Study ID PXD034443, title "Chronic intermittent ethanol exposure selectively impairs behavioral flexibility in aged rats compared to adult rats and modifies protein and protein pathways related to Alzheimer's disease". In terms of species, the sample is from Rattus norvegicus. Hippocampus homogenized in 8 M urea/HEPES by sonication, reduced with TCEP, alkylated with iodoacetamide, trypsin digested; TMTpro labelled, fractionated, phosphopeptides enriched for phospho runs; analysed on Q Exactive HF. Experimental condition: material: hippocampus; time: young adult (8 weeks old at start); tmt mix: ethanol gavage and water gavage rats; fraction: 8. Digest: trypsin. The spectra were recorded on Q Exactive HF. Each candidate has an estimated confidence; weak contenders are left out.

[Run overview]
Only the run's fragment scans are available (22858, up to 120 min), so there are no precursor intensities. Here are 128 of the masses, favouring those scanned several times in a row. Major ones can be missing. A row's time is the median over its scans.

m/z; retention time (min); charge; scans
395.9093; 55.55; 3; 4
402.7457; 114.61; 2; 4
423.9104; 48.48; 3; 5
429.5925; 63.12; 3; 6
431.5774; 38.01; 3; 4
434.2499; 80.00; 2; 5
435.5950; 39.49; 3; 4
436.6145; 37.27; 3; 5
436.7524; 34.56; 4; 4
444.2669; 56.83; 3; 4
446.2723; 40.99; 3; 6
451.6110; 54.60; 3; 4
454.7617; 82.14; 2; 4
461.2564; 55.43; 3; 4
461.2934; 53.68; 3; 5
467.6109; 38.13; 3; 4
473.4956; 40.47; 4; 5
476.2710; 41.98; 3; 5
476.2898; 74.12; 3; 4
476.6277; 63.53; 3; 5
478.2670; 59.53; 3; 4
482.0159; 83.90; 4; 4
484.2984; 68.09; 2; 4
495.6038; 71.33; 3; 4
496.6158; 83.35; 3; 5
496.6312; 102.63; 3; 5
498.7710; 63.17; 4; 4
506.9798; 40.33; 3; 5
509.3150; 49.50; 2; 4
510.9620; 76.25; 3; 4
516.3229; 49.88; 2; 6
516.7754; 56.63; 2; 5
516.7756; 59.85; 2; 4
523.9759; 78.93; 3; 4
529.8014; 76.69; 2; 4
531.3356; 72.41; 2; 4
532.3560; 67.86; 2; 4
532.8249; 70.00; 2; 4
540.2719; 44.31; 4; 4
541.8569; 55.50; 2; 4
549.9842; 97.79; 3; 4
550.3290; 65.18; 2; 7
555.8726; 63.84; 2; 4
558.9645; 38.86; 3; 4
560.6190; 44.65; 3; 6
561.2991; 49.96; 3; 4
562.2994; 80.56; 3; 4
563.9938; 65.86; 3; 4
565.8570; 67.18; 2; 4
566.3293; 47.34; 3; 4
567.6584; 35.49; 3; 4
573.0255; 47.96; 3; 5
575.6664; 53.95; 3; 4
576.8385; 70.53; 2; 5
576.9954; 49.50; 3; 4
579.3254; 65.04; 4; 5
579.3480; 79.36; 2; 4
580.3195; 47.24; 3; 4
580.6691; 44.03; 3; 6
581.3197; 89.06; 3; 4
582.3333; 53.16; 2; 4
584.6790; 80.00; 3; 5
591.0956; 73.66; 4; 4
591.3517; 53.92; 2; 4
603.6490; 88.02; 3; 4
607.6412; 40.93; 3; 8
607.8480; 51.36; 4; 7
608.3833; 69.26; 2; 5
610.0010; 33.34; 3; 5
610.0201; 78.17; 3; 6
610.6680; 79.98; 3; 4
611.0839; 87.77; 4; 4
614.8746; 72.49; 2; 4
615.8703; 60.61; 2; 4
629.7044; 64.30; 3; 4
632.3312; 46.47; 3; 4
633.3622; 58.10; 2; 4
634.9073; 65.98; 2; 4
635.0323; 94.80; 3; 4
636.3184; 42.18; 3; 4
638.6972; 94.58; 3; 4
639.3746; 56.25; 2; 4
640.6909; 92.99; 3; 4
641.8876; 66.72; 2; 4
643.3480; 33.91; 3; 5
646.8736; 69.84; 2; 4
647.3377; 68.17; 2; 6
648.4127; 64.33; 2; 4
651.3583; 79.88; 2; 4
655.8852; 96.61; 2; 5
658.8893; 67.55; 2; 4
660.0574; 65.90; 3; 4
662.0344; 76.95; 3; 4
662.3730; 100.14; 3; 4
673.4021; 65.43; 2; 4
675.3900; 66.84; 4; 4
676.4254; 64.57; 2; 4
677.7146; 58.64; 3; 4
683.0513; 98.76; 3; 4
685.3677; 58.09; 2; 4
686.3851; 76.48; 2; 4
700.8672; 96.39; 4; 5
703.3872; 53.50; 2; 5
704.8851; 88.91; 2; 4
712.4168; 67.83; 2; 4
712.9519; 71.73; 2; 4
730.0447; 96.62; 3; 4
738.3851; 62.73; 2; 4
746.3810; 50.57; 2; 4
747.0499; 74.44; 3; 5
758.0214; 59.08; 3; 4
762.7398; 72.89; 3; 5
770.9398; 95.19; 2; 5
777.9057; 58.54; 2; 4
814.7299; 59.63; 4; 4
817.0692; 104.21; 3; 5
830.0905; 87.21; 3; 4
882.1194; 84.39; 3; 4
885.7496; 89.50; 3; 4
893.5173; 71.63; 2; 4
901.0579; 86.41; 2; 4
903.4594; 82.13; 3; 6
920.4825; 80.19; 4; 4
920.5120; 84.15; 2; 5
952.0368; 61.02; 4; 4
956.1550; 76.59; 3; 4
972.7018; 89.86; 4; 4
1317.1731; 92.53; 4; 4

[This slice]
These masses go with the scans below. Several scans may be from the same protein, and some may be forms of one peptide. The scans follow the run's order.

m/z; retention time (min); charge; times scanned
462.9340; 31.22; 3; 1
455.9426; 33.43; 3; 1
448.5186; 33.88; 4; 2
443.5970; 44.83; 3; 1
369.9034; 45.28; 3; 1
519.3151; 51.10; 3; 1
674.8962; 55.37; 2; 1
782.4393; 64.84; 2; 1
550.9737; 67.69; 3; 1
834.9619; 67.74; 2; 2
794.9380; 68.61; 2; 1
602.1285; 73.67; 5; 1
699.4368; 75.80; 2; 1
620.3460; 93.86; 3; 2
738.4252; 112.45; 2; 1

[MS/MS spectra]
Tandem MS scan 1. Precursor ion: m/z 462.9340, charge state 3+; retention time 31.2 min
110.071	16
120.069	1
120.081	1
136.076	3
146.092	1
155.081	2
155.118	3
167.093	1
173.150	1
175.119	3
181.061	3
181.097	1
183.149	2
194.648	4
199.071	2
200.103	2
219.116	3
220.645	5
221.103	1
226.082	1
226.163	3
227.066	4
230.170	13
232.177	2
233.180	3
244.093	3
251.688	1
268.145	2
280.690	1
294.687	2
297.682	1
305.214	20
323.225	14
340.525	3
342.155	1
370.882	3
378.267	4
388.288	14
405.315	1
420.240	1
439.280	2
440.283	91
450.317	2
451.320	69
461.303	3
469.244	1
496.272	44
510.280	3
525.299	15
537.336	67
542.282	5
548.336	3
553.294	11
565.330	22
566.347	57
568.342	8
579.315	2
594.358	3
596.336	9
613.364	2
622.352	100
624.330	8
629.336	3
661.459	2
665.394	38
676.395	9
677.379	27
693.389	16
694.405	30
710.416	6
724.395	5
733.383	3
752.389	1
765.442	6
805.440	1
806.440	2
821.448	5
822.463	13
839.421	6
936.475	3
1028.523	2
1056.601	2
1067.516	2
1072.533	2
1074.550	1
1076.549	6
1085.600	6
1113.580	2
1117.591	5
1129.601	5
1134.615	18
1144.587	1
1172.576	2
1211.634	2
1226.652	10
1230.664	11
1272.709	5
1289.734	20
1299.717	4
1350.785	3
Identified fragments:
- imm Y, 136.076
- AQ internal, 200.103
- y1^2, 226.163
- QD internal, 244.093
- whole tag, 305.214
- y1, 451.320
- a2, 537.336
- y2-H2O, 548.336
- b2, 565.330
- y2, 566.347
- a3, 594.358
- b3, 622.352
- a4, 665.394
- y3-H2O, 676.395
- y3-NH3, 677.379
- b4, 693.389
- y3, 694.405
- y4, 765.442
- y5-NH3, 805.440
- b5, 821.448
- y5, 822.463
- b6, 936.475
Peptide: (tmtpro)-PYGAQDK(tmtpro)
Match confidence: secure
From: Methylthioribulose-1-phosphate dehydratase (Apip, D3ZUI1)

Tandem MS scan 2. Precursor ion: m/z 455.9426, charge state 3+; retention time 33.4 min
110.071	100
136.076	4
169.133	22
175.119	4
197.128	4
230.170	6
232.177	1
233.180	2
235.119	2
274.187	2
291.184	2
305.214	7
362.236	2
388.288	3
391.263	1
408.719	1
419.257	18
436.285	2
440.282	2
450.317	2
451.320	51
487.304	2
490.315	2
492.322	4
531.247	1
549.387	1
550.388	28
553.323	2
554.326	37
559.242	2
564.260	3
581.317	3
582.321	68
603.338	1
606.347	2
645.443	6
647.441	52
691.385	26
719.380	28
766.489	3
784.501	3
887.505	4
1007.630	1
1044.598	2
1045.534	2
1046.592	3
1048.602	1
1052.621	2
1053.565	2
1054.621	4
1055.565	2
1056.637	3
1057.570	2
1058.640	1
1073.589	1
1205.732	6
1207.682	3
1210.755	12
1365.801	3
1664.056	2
Identified fragments:
- imm H, 110.071
- imm Y, 136.076
- PV-CO internal, 169.133
- PV internal, 197.128
- HP internal, 235.119
- whole tag, 305.214
- b1, 362.236
- a2, 391.263
- b5^2, 408.719
- b2, 419.257
- y1, 451.320
- y2, 550.388
- a3, 554.326
- b3, 582.321
- y3, 647.441
- a4, 691.385
- b4, 719.380
- y4-H2O, 766.489
- y4, 784.501
Peptide: (tmtpro)-GGYHPVK(tmtpro)
Match confidence: secure
From: non-specific serine/threonine protein kinase (Srpk2, A0A8I6GM61)

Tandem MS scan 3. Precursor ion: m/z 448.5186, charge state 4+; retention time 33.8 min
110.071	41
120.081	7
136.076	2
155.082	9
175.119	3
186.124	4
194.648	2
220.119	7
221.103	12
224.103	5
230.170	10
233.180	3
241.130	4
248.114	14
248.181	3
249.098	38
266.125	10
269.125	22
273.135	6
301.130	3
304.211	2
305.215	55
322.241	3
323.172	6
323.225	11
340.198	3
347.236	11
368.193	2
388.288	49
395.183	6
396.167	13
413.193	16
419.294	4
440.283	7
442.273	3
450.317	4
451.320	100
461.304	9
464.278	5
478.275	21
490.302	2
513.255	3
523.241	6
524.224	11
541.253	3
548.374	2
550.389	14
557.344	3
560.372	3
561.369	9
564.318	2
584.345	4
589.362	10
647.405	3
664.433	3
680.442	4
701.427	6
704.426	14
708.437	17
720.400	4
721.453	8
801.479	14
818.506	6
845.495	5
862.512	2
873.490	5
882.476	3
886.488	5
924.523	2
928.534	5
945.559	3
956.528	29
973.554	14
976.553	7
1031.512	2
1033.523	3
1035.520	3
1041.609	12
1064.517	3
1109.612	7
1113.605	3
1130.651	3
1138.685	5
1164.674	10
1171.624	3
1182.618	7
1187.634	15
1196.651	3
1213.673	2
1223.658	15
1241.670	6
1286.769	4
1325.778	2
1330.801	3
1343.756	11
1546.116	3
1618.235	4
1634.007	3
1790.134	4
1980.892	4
Identified fragments:
- imm H, 110.071
- imm F, 120.081
- PG internal, 155.082
- b2-H2O, 248.114
- b2-NH3, 249.098
- b2, 266.125
- PGN internal, 269.125
- whole tag, 305.215
- PGNV internal, 368.193
- b3-H2O, 395.183
- b3-NH3, 396.167
- b3, 413.193
- y1, 451.320
- b5-H2O^2, 478.275
- a4, 513.255
- b4-H2O, 523.241
- b4-NH3, 524.224
- b4, 541.253
- y2, 550.389
- QK(tmtpro) internal, 561.369
- b7^2, 564.318
- y3-NH3, 647.405
- y3, 664.433
- K(tmtpro)PGN internal, 701.427
- y4-NH3, 704.426
- FQK(tmtpro) internal, 708.437
- y4, 721.453
- y5-NH3, 801.479
- y5, 818.506
- HFQK(tmtpro) internal, 845.495
- a5, 945.559
- b5-NH3, 956.528
- b5, 973.554
- b7-H2O, 1109.612
- a8, 1213.673
- b8-H2O, 1223.658
- b8, 1241.670
Peptide: QHFQK(tmtpro)PGNVK(tmtpro)
Match confidence: secure
From: MICOS complex subunit (Apoo, M0R7V3)

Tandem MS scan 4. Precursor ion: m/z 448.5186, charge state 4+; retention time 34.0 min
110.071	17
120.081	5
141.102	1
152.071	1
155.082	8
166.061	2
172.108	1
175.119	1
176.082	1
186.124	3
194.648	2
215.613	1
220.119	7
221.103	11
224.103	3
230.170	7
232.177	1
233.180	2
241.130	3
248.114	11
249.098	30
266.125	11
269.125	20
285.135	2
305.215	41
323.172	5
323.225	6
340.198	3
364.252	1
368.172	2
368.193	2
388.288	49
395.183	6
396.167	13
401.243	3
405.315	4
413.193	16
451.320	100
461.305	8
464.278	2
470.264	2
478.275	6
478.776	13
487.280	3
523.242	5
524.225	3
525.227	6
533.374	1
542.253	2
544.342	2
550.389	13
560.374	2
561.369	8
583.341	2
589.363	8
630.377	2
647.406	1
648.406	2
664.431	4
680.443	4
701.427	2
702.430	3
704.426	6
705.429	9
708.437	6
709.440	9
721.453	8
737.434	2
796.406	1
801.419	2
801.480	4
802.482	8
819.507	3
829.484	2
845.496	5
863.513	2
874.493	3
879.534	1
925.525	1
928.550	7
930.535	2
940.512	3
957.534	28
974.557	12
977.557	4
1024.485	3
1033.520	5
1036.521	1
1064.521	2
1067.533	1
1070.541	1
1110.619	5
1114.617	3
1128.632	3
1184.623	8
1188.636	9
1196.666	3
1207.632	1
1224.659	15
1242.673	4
Same precursor as scan 3 and at about the same time. Shared peaks include that scan's b2, b3, y1, y2, y3 and y4.
Identified fragments:
- imm H, 110.071
- imm F, 120.081
- PG internal, 155.082
- b2-H2O, 248.114
- b2-NH3, 249.098
- b2, 266.125
- PGN internal, 269.125
- HF internal, 285.135
- whole tag, 305.215
- PGNV internal, 368.193
- b3-H2O, 395.183
- b3-NH3, 396.167
- y5-NH3^2, 401.243
- b3, 413.193
- y1, 451.320
- b5-H2O^2, 478.275
- b5^2, 487.280
- b4-H2O, 523.242
- b4-NH3, 524.225
- QK(tmtpro)-CO internal, 533.374
- y2, 550.389
- QK(tmtpro) internal, 561.369
- y3-NH3, 647.406
- y3, 664.431
- K(tmtpro)PGN internal, 701.427
- y4-NH3, 704.426
- FQK(tmtpro) internal, 708.437
- y4, 721.453
- y5-NH3, 801.480
- HFQK(tmtpro) internal, 845.496
Peptide: QHFQK(tmtpro)PGNVK(tmtpro)
Match confidence: secure
From: MICOS complex subunit (Apoo, M0R7V3)

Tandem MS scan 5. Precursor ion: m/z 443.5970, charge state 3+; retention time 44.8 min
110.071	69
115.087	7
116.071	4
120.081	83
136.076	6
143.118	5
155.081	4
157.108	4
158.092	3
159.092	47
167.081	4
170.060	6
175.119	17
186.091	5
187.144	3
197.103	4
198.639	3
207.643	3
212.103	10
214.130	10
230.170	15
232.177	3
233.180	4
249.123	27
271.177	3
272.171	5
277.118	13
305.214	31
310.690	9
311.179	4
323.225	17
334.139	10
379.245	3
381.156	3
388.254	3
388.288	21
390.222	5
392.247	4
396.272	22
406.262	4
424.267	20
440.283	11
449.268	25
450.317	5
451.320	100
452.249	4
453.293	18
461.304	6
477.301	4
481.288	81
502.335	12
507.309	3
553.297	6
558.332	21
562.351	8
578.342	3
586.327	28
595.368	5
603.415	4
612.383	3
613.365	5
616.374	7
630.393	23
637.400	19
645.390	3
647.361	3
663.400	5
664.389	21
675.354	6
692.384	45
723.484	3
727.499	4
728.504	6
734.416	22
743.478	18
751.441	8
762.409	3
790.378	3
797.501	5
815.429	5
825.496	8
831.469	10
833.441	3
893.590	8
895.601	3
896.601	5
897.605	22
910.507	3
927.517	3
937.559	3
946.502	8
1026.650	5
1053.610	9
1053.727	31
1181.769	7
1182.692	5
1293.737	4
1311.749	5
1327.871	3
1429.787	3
Identified fragments:
- imm W, 159.092
- b2-NH3, 197.103
- b2, 214.130
- whole tag, 305.214
- y2-NH3^2, 310.690
- b3, 311.179
- a4, 396.272
- b4, 424.267
- y1, 451.320
- a5, 453.293
- b5, 481.288
- y7^2, 558.332
- b6, 578.342
- y2, 637.400
- a7, 664.389
- b7-NH3, 675.354
- b7, 692.384
- y3-NH3, 734.416
- y3, 751.441
- y4-NH3, 831.469
Peptide: RGPLGPNWK(tmtpro)
Match confidence: secure
From: Phosphatidylinositol transfer protein alpha isoform (Pitpna, P16446) (or a close relative)

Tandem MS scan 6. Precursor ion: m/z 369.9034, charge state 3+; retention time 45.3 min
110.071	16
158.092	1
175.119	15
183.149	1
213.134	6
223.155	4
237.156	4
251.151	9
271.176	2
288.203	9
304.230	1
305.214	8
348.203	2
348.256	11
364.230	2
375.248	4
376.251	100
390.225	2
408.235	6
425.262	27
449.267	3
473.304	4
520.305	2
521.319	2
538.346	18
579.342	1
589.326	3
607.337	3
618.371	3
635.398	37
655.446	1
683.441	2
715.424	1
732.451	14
Identified fragments:
- imm H, 110.071
- y1-NH3, 158.092
- y1, 175.119
- y3^2, 213.134
- LH-CO internal, 223.155
- LH internal, 251.151
- y2-NH3, 271.176
- y2, 288.203
- whole tag, 305.214
- PLH internal, 348.203
- a1, 348.256
- precursor-NH3^3, 364.230
- b1, 376.251
- y3-NH3, 408.235
- y3, 425.262
- b2, 473.304
- y4-NH3, 521.319
- y4, 538.346
- y5-NH3, 618.371
- y5, 635.398
- a4, 655.446
- b4, 683.441
- y6-NH3, 715.424
- y6, 732.451
Peptide: (tmtpro)-APPLHLR
Match confidence: secure
From: Rho GTPase activating protein 32 (Arhgap32, A0ABK0LN08)

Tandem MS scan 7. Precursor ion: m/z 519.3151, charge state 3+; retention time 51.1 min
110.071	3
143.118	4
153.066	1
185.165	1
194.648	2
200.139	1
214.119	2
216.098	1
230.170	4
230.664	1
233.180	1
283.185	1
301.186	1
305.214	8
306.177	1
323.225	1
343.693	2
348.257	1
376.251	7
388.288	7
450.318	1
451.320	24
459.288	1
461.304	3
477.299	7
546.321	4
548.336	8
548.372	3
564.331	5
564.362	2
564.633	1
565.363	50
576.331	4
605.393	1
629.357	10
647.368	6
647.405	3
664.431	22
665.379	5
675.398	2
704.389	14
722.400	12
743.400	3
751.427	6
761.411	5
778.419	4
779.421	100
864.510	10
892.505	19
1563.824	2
Identified fragments:
- VN internal, 214.119
- TGG internal, 216.098
- y2^2, 283.185
- whole tag, 305.214
- a1, 348.257
- b1, 376.251
- y1, 451.320
- b2-H2O, 459.288
- b2, 477.299
- b3-H2O, 546.321
- y2-NH3, 548.336
- b3, 564.331
- y2, 565.363
- b4-H2O, 647.368
- y3-NH3, 647.405
- y3, 664.431
- b4, 665.379
- b5-H2O, 704.389
- b5, 722.400
- a6, 751.427
- b6-H2O, 761.411
- b6, 779.421
- a7, 864.510
- b7, 892.505
Peptide: (tmtpro)-ATSTGGIVNK(tmtpro)
Match confidence: secure
From: Isoaspartyl peptidase/L-asparaginase (Asrgl1, Q8VI04)

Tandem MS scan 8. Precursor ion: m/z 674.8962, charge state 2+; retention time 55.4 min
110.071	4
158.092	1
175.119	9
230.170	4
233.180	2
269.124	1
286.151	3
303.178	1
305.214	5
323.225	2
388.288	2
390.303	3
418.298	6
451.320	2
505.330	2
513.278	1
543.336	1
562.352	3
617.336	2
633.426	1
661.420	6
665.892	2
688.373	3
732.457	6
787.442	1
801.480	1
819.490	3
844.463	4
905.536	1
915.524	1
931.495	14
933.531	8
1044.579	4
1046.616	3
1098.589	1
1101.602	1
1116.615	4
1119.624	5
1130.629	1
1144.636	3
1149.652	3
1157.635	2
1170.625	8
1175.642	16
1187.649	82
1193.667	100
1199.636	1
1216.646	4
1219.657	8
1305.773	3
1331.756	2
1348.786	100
Identified fragments:
- y1-NH3, 158.092
- y1, 175.119
- y2-NH3, 286.151
- y2, 303.178
- whole tag, 305.214
- a1, 390.303
- b1, 418.298
- b2, 505.330
- y4-NH3, 513.278
- b3, 562.352
- y5, 617.336
- a4, 633.426
- b4, 661.420
- precursor-H2O^2, 665.892
- y6, 688.373
- b5, 732.457
- y7, 787.442
- b6-H2O, 801.480
- b6, 819.490
- y8, 844.463
- a7, 905.536
- b7-H2O, 915.524
- y9, 931.495
- b7, 933.531
- b8, 1046.616
- precursor, 1348.786
Peptide: (tmtpro)-LSGVASNIQR
Match confidence: secure
From: Rho GTPase activating protein 32 (Arhgap32, A0ABK0LN08)

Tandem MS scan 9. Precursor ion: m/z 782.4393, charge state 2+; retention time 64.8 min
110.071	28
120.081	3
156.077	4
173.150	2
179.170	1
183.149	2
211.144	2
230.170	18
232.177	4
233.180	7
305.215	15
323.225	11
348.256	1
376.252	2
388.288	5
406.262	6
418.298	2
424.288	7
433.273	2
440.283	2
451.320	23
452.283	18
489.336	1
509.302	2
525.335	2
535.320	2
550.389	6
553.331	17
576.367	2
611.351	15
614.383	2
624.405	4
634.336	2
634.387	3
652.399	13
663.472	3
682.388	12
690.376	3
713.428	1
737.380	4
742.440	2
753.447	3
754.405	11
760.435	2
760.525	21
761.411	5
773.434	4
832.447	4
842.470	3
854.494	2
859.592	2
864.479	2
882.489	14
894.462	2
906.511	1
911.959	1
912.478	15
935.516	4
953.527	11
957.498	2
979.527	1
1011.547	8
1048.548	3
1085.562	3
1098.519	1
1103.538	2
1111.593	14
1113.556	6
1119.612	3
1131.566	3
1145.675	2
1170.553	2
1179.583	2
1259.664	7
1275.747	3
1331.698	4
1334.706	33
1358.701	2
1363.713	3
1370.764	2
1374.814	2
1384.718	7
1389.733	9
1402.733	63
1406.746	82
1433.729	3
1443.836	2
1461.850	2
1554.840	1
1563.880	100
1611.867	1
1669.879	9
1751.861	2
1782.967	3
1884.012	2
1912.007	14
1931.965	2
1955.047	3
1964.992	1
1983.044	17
Identified fragments:
- imm F, 120.081
- whole tag, 305.215
- a1, 424.288
- y1, 451.320
- b1, 452.283
- a2, 525.335
- b2-H2O, 535.320
- b2, 553.331
- y2, 611.351
- a3, 624.405
- b3-H2O, 634.387
- b3, 652.399
- y3, 682.388
- precursor-H2O^2, 773.434
- a5, 854.494
- b5-H2O, 864.479
- b5, 882.489
- y5-H2O, 894.462
- y5, 912.478
- b6-H2O, 935.516
- b6, 953.527
- y6, 1011.547
- a7, 1085.562
- b7, 1113.556
- precursor, 1563.880
Peptide: (tmtpro)-FTVETAC(cam)K(tmtpro)
Match confidence: secure
From: DNA topoisomerase 2 (Top2b, A0A8I5Y7L4)

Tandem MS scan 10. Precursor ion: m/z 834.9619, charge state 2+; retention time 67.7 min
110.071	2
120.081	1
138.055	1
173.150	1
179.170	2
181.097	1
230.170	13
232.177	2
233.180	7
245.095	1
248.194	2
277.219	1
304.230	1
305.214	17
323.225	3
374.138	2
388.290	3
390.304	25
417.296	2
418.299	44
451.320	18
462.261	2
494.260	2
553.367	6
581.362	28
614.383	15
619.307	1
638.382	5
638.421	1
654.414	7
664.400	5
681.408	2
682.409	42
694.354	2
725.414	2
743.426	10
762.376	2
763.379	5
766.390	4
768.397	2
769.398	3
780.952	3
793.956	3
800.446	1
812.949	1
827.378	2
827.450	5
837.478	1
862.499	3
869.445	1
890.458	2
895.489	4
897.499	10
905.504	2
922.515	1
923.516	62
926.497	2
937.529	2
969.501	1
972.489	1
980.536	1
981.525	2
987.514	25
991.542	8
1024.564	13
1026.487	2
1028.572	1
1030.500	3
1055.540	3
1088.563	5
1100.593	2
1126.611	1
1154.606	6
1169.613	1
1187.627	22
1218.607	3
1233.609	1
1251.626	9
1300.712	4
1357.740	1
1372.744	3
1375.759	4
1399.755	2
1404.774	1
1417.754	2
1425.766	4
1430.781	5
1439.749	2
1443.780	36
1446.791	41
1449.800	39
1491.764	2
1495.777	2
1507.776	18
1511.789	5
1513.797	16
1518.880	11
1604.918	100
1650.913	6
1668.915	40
Identified fragments:
- whole tag, 305.214
- PM(ox)E internal, 374.138
- a1, 390.304
- b1, 418.299
- y1, 451.320
- y5-CH4SO^2, 462.261
- y5^2, 494.260
- a2, 553.367
- b2, 581.362
- y2, 614.383
- a3, 654.414
- b3-H2O, 664.400
- b3, 682.409
- y3-H2O, 725.414
- y3, 743.426
- b5-CH4SO, 862.499
- y4, 890.458
- y5-CH4SO, 923.516
- b5, 926.497
- y5-H2O, 969.501
- y5, 987.514
- b6-CH4SO, 991.542
- y6-CH4SO, 1024.564
- b6, 1055.540
- y6, 1088.563
- b7-CH4SO, 1154.606
- y7-CH4SO, 1187.627
- b7, 1218.607
- y7-H2O, 1233.609
- y7, 1251.626
- precursor, 1668.915
Peptide: (tmtpro)-IYTPM(ox)EYK(tmtpro)
Match confidence: secure
From: Isocitrate dehydrogenase [NAD] subunit beta, mitochondrial (Idh3B, Q68FX0)

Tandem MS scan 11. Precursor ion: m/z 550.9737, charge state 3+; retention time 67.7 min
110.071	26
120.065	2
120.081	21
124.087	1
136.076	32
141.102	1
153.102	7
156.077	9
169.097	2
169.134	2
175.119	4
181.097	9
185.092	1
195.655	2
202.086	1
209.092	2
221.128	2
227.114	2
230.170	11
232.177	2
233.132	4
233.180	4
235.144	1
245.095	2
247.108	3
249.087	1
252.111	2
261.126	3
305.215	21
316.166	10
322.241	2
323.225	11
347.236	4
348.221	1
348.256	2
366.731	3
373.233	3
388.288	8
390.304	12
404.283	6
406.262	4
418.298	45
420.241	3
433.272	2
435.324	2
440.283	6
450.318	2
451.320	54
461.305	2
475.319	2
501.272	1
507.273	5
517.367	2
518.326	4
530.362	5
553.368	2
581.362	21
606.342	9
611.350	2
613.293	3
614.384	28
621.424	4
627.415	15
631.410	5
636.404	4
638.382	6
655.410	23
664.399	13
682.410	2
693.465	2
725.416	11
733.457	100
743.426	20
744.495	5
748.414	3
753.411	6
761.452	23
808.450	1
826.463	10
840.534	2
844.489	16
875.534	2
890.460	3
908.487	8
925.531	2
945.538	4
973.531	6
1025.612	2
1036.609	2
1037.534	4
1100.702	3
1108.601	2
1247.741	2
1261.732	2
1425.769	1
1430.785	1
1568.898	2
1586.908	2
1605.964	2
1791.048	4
Against scan 10, this peptide measures about 18.01 Da lighter. Shared peaks include that scan's b1, b2, y1, y2, y3 and y4. Shifted by that mass: that scan's b3 to 664.399, b5 to 908.487, b6 to 1037.534.
Identified fragments:
- imm Y, 136.076
- whole tag, 305.215
- a1, 390.304
- b1, 418.298
- y1, 451.320
- a2, 553.368
- b2, 581.362
- y2, 614.384
- a3, 636.404
- b3, 664.399
- y3-H2O, 725.416
- a4, 733.457
- y3, 743.426
- b4, 761.452
- y4-CH4SO, 826.463
- b5-CH4SO, 844.489
- y4, 890.460
- b5, 908.487
- b6-CH4SO, 973.531
- b6, 1037.534
Peptide: (tmtpro)-IYT(-h2o)PM(ox)EYK(tmtpro)
Match confidence: favoured
From: Isocitrate dehydrogenase [NAD] subunit beta, mitochondrial (Idh3B, Q68FX0), if the peptide is right

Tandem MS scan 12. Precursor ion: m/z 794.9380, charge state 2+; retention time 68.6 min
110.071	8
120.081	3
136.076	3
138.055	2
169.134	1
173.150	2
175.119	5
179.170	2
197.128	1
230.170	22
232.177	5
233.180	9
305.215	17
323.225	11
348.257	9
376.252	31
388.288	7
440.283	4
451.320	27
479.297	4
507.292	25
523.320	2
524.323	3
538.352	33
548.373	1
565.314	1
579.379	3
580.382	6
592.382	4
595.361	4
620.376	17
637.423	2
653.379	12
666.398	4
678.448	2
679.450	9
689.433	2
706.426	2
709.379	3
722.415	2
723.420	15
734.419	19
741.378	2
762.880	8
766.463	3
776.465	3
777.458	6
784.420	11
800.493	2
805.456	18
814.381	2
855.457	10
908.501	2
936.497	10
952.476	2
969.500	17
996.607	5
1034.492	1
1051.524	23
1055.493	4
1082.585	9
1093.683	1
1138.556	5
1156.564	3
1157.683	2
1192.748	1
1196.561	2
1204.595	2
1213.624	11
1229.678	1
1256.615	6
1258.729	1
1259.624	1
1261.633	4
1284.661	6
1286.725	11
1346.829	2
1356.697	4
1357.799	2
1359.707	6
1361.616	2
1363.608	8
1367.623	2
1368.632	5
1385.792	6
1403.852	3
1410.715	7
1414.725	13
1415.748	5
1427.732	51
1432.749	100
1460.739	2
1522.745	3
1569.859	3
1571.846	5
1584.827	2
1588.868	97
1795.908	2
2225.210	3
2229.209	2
Identified fragments:
- whole tag, 305.215
- a1, 348.257
- b1, 376.252
- y1, 451.320
- a2, 479.297
- b2, 507.292
- y2, 538.352
- a3, 592.382
- b3, 620.376
- y3, 653.379
- a4, 706.426
- b4, 734.419
- a5, 777.458
- y4, 784.420
- b5, 805.456
- y5, 855.457
- a6, 908.501
- b6, 936.497
- y6-NH3, 952.476
- y6, 969.500
- b7-NH3, 1034.492
- b7, 1051.524
- y7, 1082.585
- b8, 1138.556
- y8, 1213.624
- precursor, 1588.868
Peptide: (tmtpro)-AMINAMDSK(tmtpro)
Match confidence: secure
From: Citron rho-interacting kinase (Cit, E9PSL7)

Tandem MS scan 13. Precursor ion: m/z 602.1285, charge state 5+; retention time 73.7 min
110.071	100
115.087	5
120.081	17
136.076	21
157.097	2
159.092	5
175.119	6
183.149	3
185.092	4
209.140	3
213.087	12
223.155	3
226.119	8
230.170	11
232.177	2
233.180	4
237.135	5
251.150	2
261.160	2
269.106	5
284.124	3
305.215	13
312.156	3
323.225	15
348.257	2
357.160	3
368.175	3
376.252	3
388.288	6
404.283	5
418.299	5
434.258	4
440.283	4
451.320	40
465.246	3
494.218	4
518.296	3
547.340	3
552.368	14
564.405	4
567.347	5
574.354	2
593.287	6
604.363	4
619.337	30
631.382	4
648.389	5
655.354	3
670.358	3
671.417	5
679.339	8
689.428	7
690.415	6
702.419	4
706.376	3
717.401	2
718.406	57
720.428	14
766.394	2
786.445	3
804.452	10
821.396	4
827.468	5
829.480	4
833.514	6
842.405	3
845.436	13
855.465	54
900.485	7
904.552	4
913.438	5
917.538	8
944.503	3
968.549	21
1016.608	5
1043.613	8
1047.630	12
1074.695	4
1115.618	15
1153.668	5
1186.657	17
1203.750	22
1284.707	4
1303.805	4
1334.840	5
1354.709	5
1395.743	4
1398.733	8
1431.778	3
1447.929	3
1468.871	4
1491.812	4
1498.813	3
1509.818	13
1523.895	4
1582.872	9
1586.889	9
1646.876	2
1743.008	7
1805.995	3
Identified fragments:
- imm H, 110.071
- imm F, 120.081
- PD-CO internal, 185.092
- VH-CO internal, 209.140
- PD internal, 213.087
- HI-CO internal, 223.155
- PQ internal, 226.119
- VH internal, 237.135
- HI internal, 251.150
- IF internal, 261.160
- MH internal, 269.106
- APD internal, 284.124
- whole tag, 305.215
- PDV internal, 312.156
- PQM internal, 357.160
- MHV internal, 368.175
- y1, 451.320
- HVID internal, 465.246
- PQMH internal, 494.218
- y2, 552.368
- PQMHV internal, 593.287
- b4, 619.337
- y3-H2O, 671.417
- y3, 689.428
- a5, 690.415
- PQMHVI internal, 706.376
- b5, 718.406
- y4-H2O, 786.445
- y4, 804.452
- a6, 827.468
- b6, 855.465
- y5, 917.538
- b7, 968.549
- y6, 1016.608
- b8, 1115.618
- y7, 1153.668
- b9, 1186.657
- y8, 1284.707
- y9-NH3, 1395.743
- b11, 1398.733
- y10-H2O, 1491.812
- y10, 1509.818
Peptide: (tmtpro)-GGAEVHIFAPDVPQMHVIDHTK(tmtpro)
Match confidence: secure
From: ES1 protein homolog, mitochondrial (P56571)

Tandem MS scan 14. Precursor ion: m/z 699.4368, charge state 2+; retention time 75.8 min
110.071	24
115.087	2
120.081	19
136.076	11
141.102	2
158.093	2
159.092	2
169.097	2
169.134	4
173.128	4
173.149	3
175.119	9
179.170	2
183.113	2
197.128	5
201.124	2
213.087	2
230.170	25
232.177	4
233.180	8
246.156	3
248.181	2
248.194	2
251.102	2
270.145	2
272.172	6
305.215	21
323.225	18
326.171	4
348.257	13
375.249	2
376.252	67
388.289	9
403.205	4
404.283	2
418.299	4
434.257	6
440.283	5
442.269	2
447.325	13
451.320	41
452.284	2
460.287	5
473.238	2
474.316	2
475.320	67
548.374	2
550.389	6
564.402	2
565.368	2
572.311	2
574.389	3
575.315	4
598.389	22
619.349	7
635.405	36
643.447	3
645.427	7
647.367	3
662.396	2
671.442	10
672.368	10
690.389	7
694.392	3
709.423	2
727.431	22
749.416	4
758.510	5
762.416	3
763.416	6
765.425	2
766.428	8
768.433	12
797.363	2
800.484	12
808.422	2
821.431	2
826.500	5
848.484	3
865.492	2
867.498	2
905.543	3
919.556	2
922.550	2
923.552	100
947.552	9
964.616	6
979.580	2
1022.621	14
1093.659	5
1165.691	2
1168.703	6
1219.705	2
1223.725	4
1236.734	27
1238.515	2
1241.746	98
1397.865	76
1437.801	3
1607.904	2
Identified fragments:
- imm F, 120.081
- VP-CO internal, 169.134
- VP internal, 197.128
- whole tag, 305.215
- PVE internal, 326.171
- a1, 348.257
- b1, 376.252
- a2, 447.325
- y1, 451.320
- PVEF internal, 473.238
- b2, 475.320
- y2, 598.389
- a4, 643.447
- b4, 671.442
- y3-H2O, 709.423
- y3, 727.431
- b5, 800.484
- y4, 826.500
- y5-H2O, 905.543
- a6, 919.556
- y5, 923.552
- b6, 947.552
- y6, 1022.621
- precursor, 1397.865
Peptide: (tmtpro)-AVPVEFK(tmtpro)
Match confidence: secure
From: Isocitrate dehydrogenase [NAD] subunit beta, mitochondrial (Idh3B, Q68FX0)

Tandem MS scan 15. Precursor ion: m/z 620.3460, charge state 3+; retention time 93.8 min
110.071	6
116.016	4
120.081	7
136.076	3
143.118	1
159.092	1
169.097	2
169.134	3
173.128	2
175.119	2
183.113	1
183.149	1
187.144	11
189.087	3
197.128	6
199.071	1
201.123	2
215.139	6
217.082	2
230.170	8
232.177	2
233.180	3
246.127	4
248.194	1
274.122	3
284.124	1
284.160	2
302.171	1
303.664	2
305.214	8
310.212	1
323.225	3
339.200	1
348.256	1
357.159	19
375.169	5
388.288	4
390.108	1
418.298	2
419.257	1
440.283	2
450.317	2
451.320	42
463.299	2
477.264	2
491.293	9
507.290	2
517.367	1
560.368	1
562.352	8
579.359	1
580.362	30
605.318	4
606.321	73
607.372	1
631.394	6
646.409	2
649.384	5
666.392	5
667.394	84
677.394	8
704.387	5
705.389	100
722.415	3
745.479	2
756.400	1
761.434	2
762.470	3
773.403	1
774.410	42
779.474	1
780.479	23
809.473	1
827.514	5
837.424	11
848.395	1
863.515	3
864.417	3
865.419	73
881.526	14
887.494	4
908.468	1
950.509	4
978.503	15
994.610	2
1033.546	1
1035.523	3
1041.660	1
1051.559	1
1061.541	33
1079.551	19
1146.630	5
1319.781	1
Identified fragments:
- imm W, 159.092
- LS-CO internal, 173.128
- LS-H2O internal, 183.113
- LT-CO internal, 187.144
- SE-CO internal, 189.087
- LT-H2O internal, 197.128
- SE-H2O internal, 199.071
- LS internal, 201.123
- LT internal, 215.139
- SE internal, 217.082
- C(cam)L-CO internal, 246.127
- C(cam)L internal, 274.122
- TLS-H2O internal, 284.160
- TLS internal, 302.171
- whole tag, 305.214
- C(cam)LT-H2O internal, 357.159
- C(cam)LT internal, 375.169
- y1, 451.320
- a1, 463.299
- b1, 491.293
- y2-H2O, 562.352
- y2, 580.362
- b2, 606.321
- y3-H2O, 649.384
- y3, 667.394
- a3, 677.394
- b3, 705.389
- y4-H2O, 762.470
- y4, 780.479
- a4, 837.424
- y5-H2O, 863.515
- b4, 865.419
- y5, 881.526
- a5, 950.509
- b5, 978.503
- y6, 994.610
- a6, 1051.559
- b6-H2O, 1061.541
- b6, 1079.551
Peptide: (tmtpro)-WDVC(cam)LTLSEK(tmtpro)
Match confidence: secure
From: DNA topoisomerase 2 (Top2b, A0A8I5Y7L4)

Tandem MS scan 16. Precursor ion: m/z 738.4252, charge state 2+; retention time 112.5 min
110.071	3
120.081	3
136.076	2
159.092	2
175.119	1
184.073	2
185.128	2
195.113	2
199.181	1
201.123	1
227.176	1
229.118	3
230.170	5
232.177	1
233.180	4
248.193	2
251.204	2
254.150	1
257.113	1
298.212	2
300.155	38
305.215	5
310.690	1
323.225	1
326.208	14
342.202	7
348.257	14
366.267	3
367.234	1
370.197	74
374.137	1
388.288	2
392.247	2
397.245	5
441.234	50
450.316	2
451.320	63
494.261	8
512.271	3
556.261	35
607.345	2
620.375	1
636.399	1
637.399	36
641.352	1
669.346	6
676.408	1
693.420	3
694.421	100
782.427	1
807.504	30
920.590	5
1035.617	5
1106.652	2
Identified fragments: no ion series assigned
Peptide: unknown

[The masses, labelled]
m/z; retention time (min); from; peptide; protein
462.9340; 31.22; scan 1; (tmtpro)-PYGAQDK(tmtpro); Apip
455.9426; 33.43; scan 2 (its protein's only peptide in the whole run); (tmtpro)-GGYHPVK(tmtpro); Srpk2 (rests on one peptide)
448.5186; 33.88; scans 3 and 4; QHFQK(tmtpro)PGNVK(tmtpro); Apoo
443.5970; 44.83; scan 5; RGPLGPNWK(tmtpro); Pitpna (or a close relative)
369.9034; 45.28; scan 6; (tmtpro)-APPLHLR; Arhgap32
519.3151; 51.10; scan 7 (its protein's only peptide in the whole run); (tmtpro)-ATSTGGIVNK(tmtpro); Asrgl1 (rests on one peptide)
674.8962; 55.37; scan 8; (tmtpro)-LSGVASNIQR; Arhgap32
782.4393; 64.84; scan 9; (tmtpro)-FTVETAC(cam)K(tmtpro); Top2b
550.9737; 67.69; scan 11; (tmtpro)-IYT(-h2o)PM(ox)EYK(tmtpro) (uncertain); Idh3B, if the peptide is right
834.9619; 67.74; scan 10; (tmtpro)-IYTPM(ox)EYK(tmtpro); Idh3B
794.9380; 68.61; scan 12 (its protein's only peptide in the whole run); (tmtpro)-AMINAMDSK(tmtpro); Cit (rests on one peptide)
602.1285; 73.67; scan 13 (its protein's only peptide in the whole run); (tmtpro)-GGAEVHIFAPDVPQMHVIDHTK(tmtpro); ES1 protein homolog, mitochondrial (P56571) (rests on one peptide)
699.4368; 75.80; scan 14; (tmtpro)-AVPVEFK(tmtpro); Idh3B
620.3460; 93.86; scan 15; (tmtpro)-WDVC(cam)LTLSEK(tmtpro); Top2b
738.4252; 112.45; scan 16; unknown; -

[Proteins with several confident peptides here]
- Scans 6 and 8: 2 peptides of Rho GTPase activating protein 32 (Arhgap32, A0ABK0LN08). These scans cover residues 433-442 and 1419-1425 of its 2112 residues.
- Scans 9 and 15: 2 peptides of DNA topoisomerase 2 (Top2b, A0A8I5Y7L4). These scans cover residues 186-193 and 306-315 of its 1614 residues.
- Scans 10 and 14: 2 peptides of Isocitrate dehydrogenase [NAD] subunit beta, mitochondrial (Idh3B, Q68FX0). These scans cover residues 75-81 and 115-122 of its 385 residues. Scan 11 may belong here too.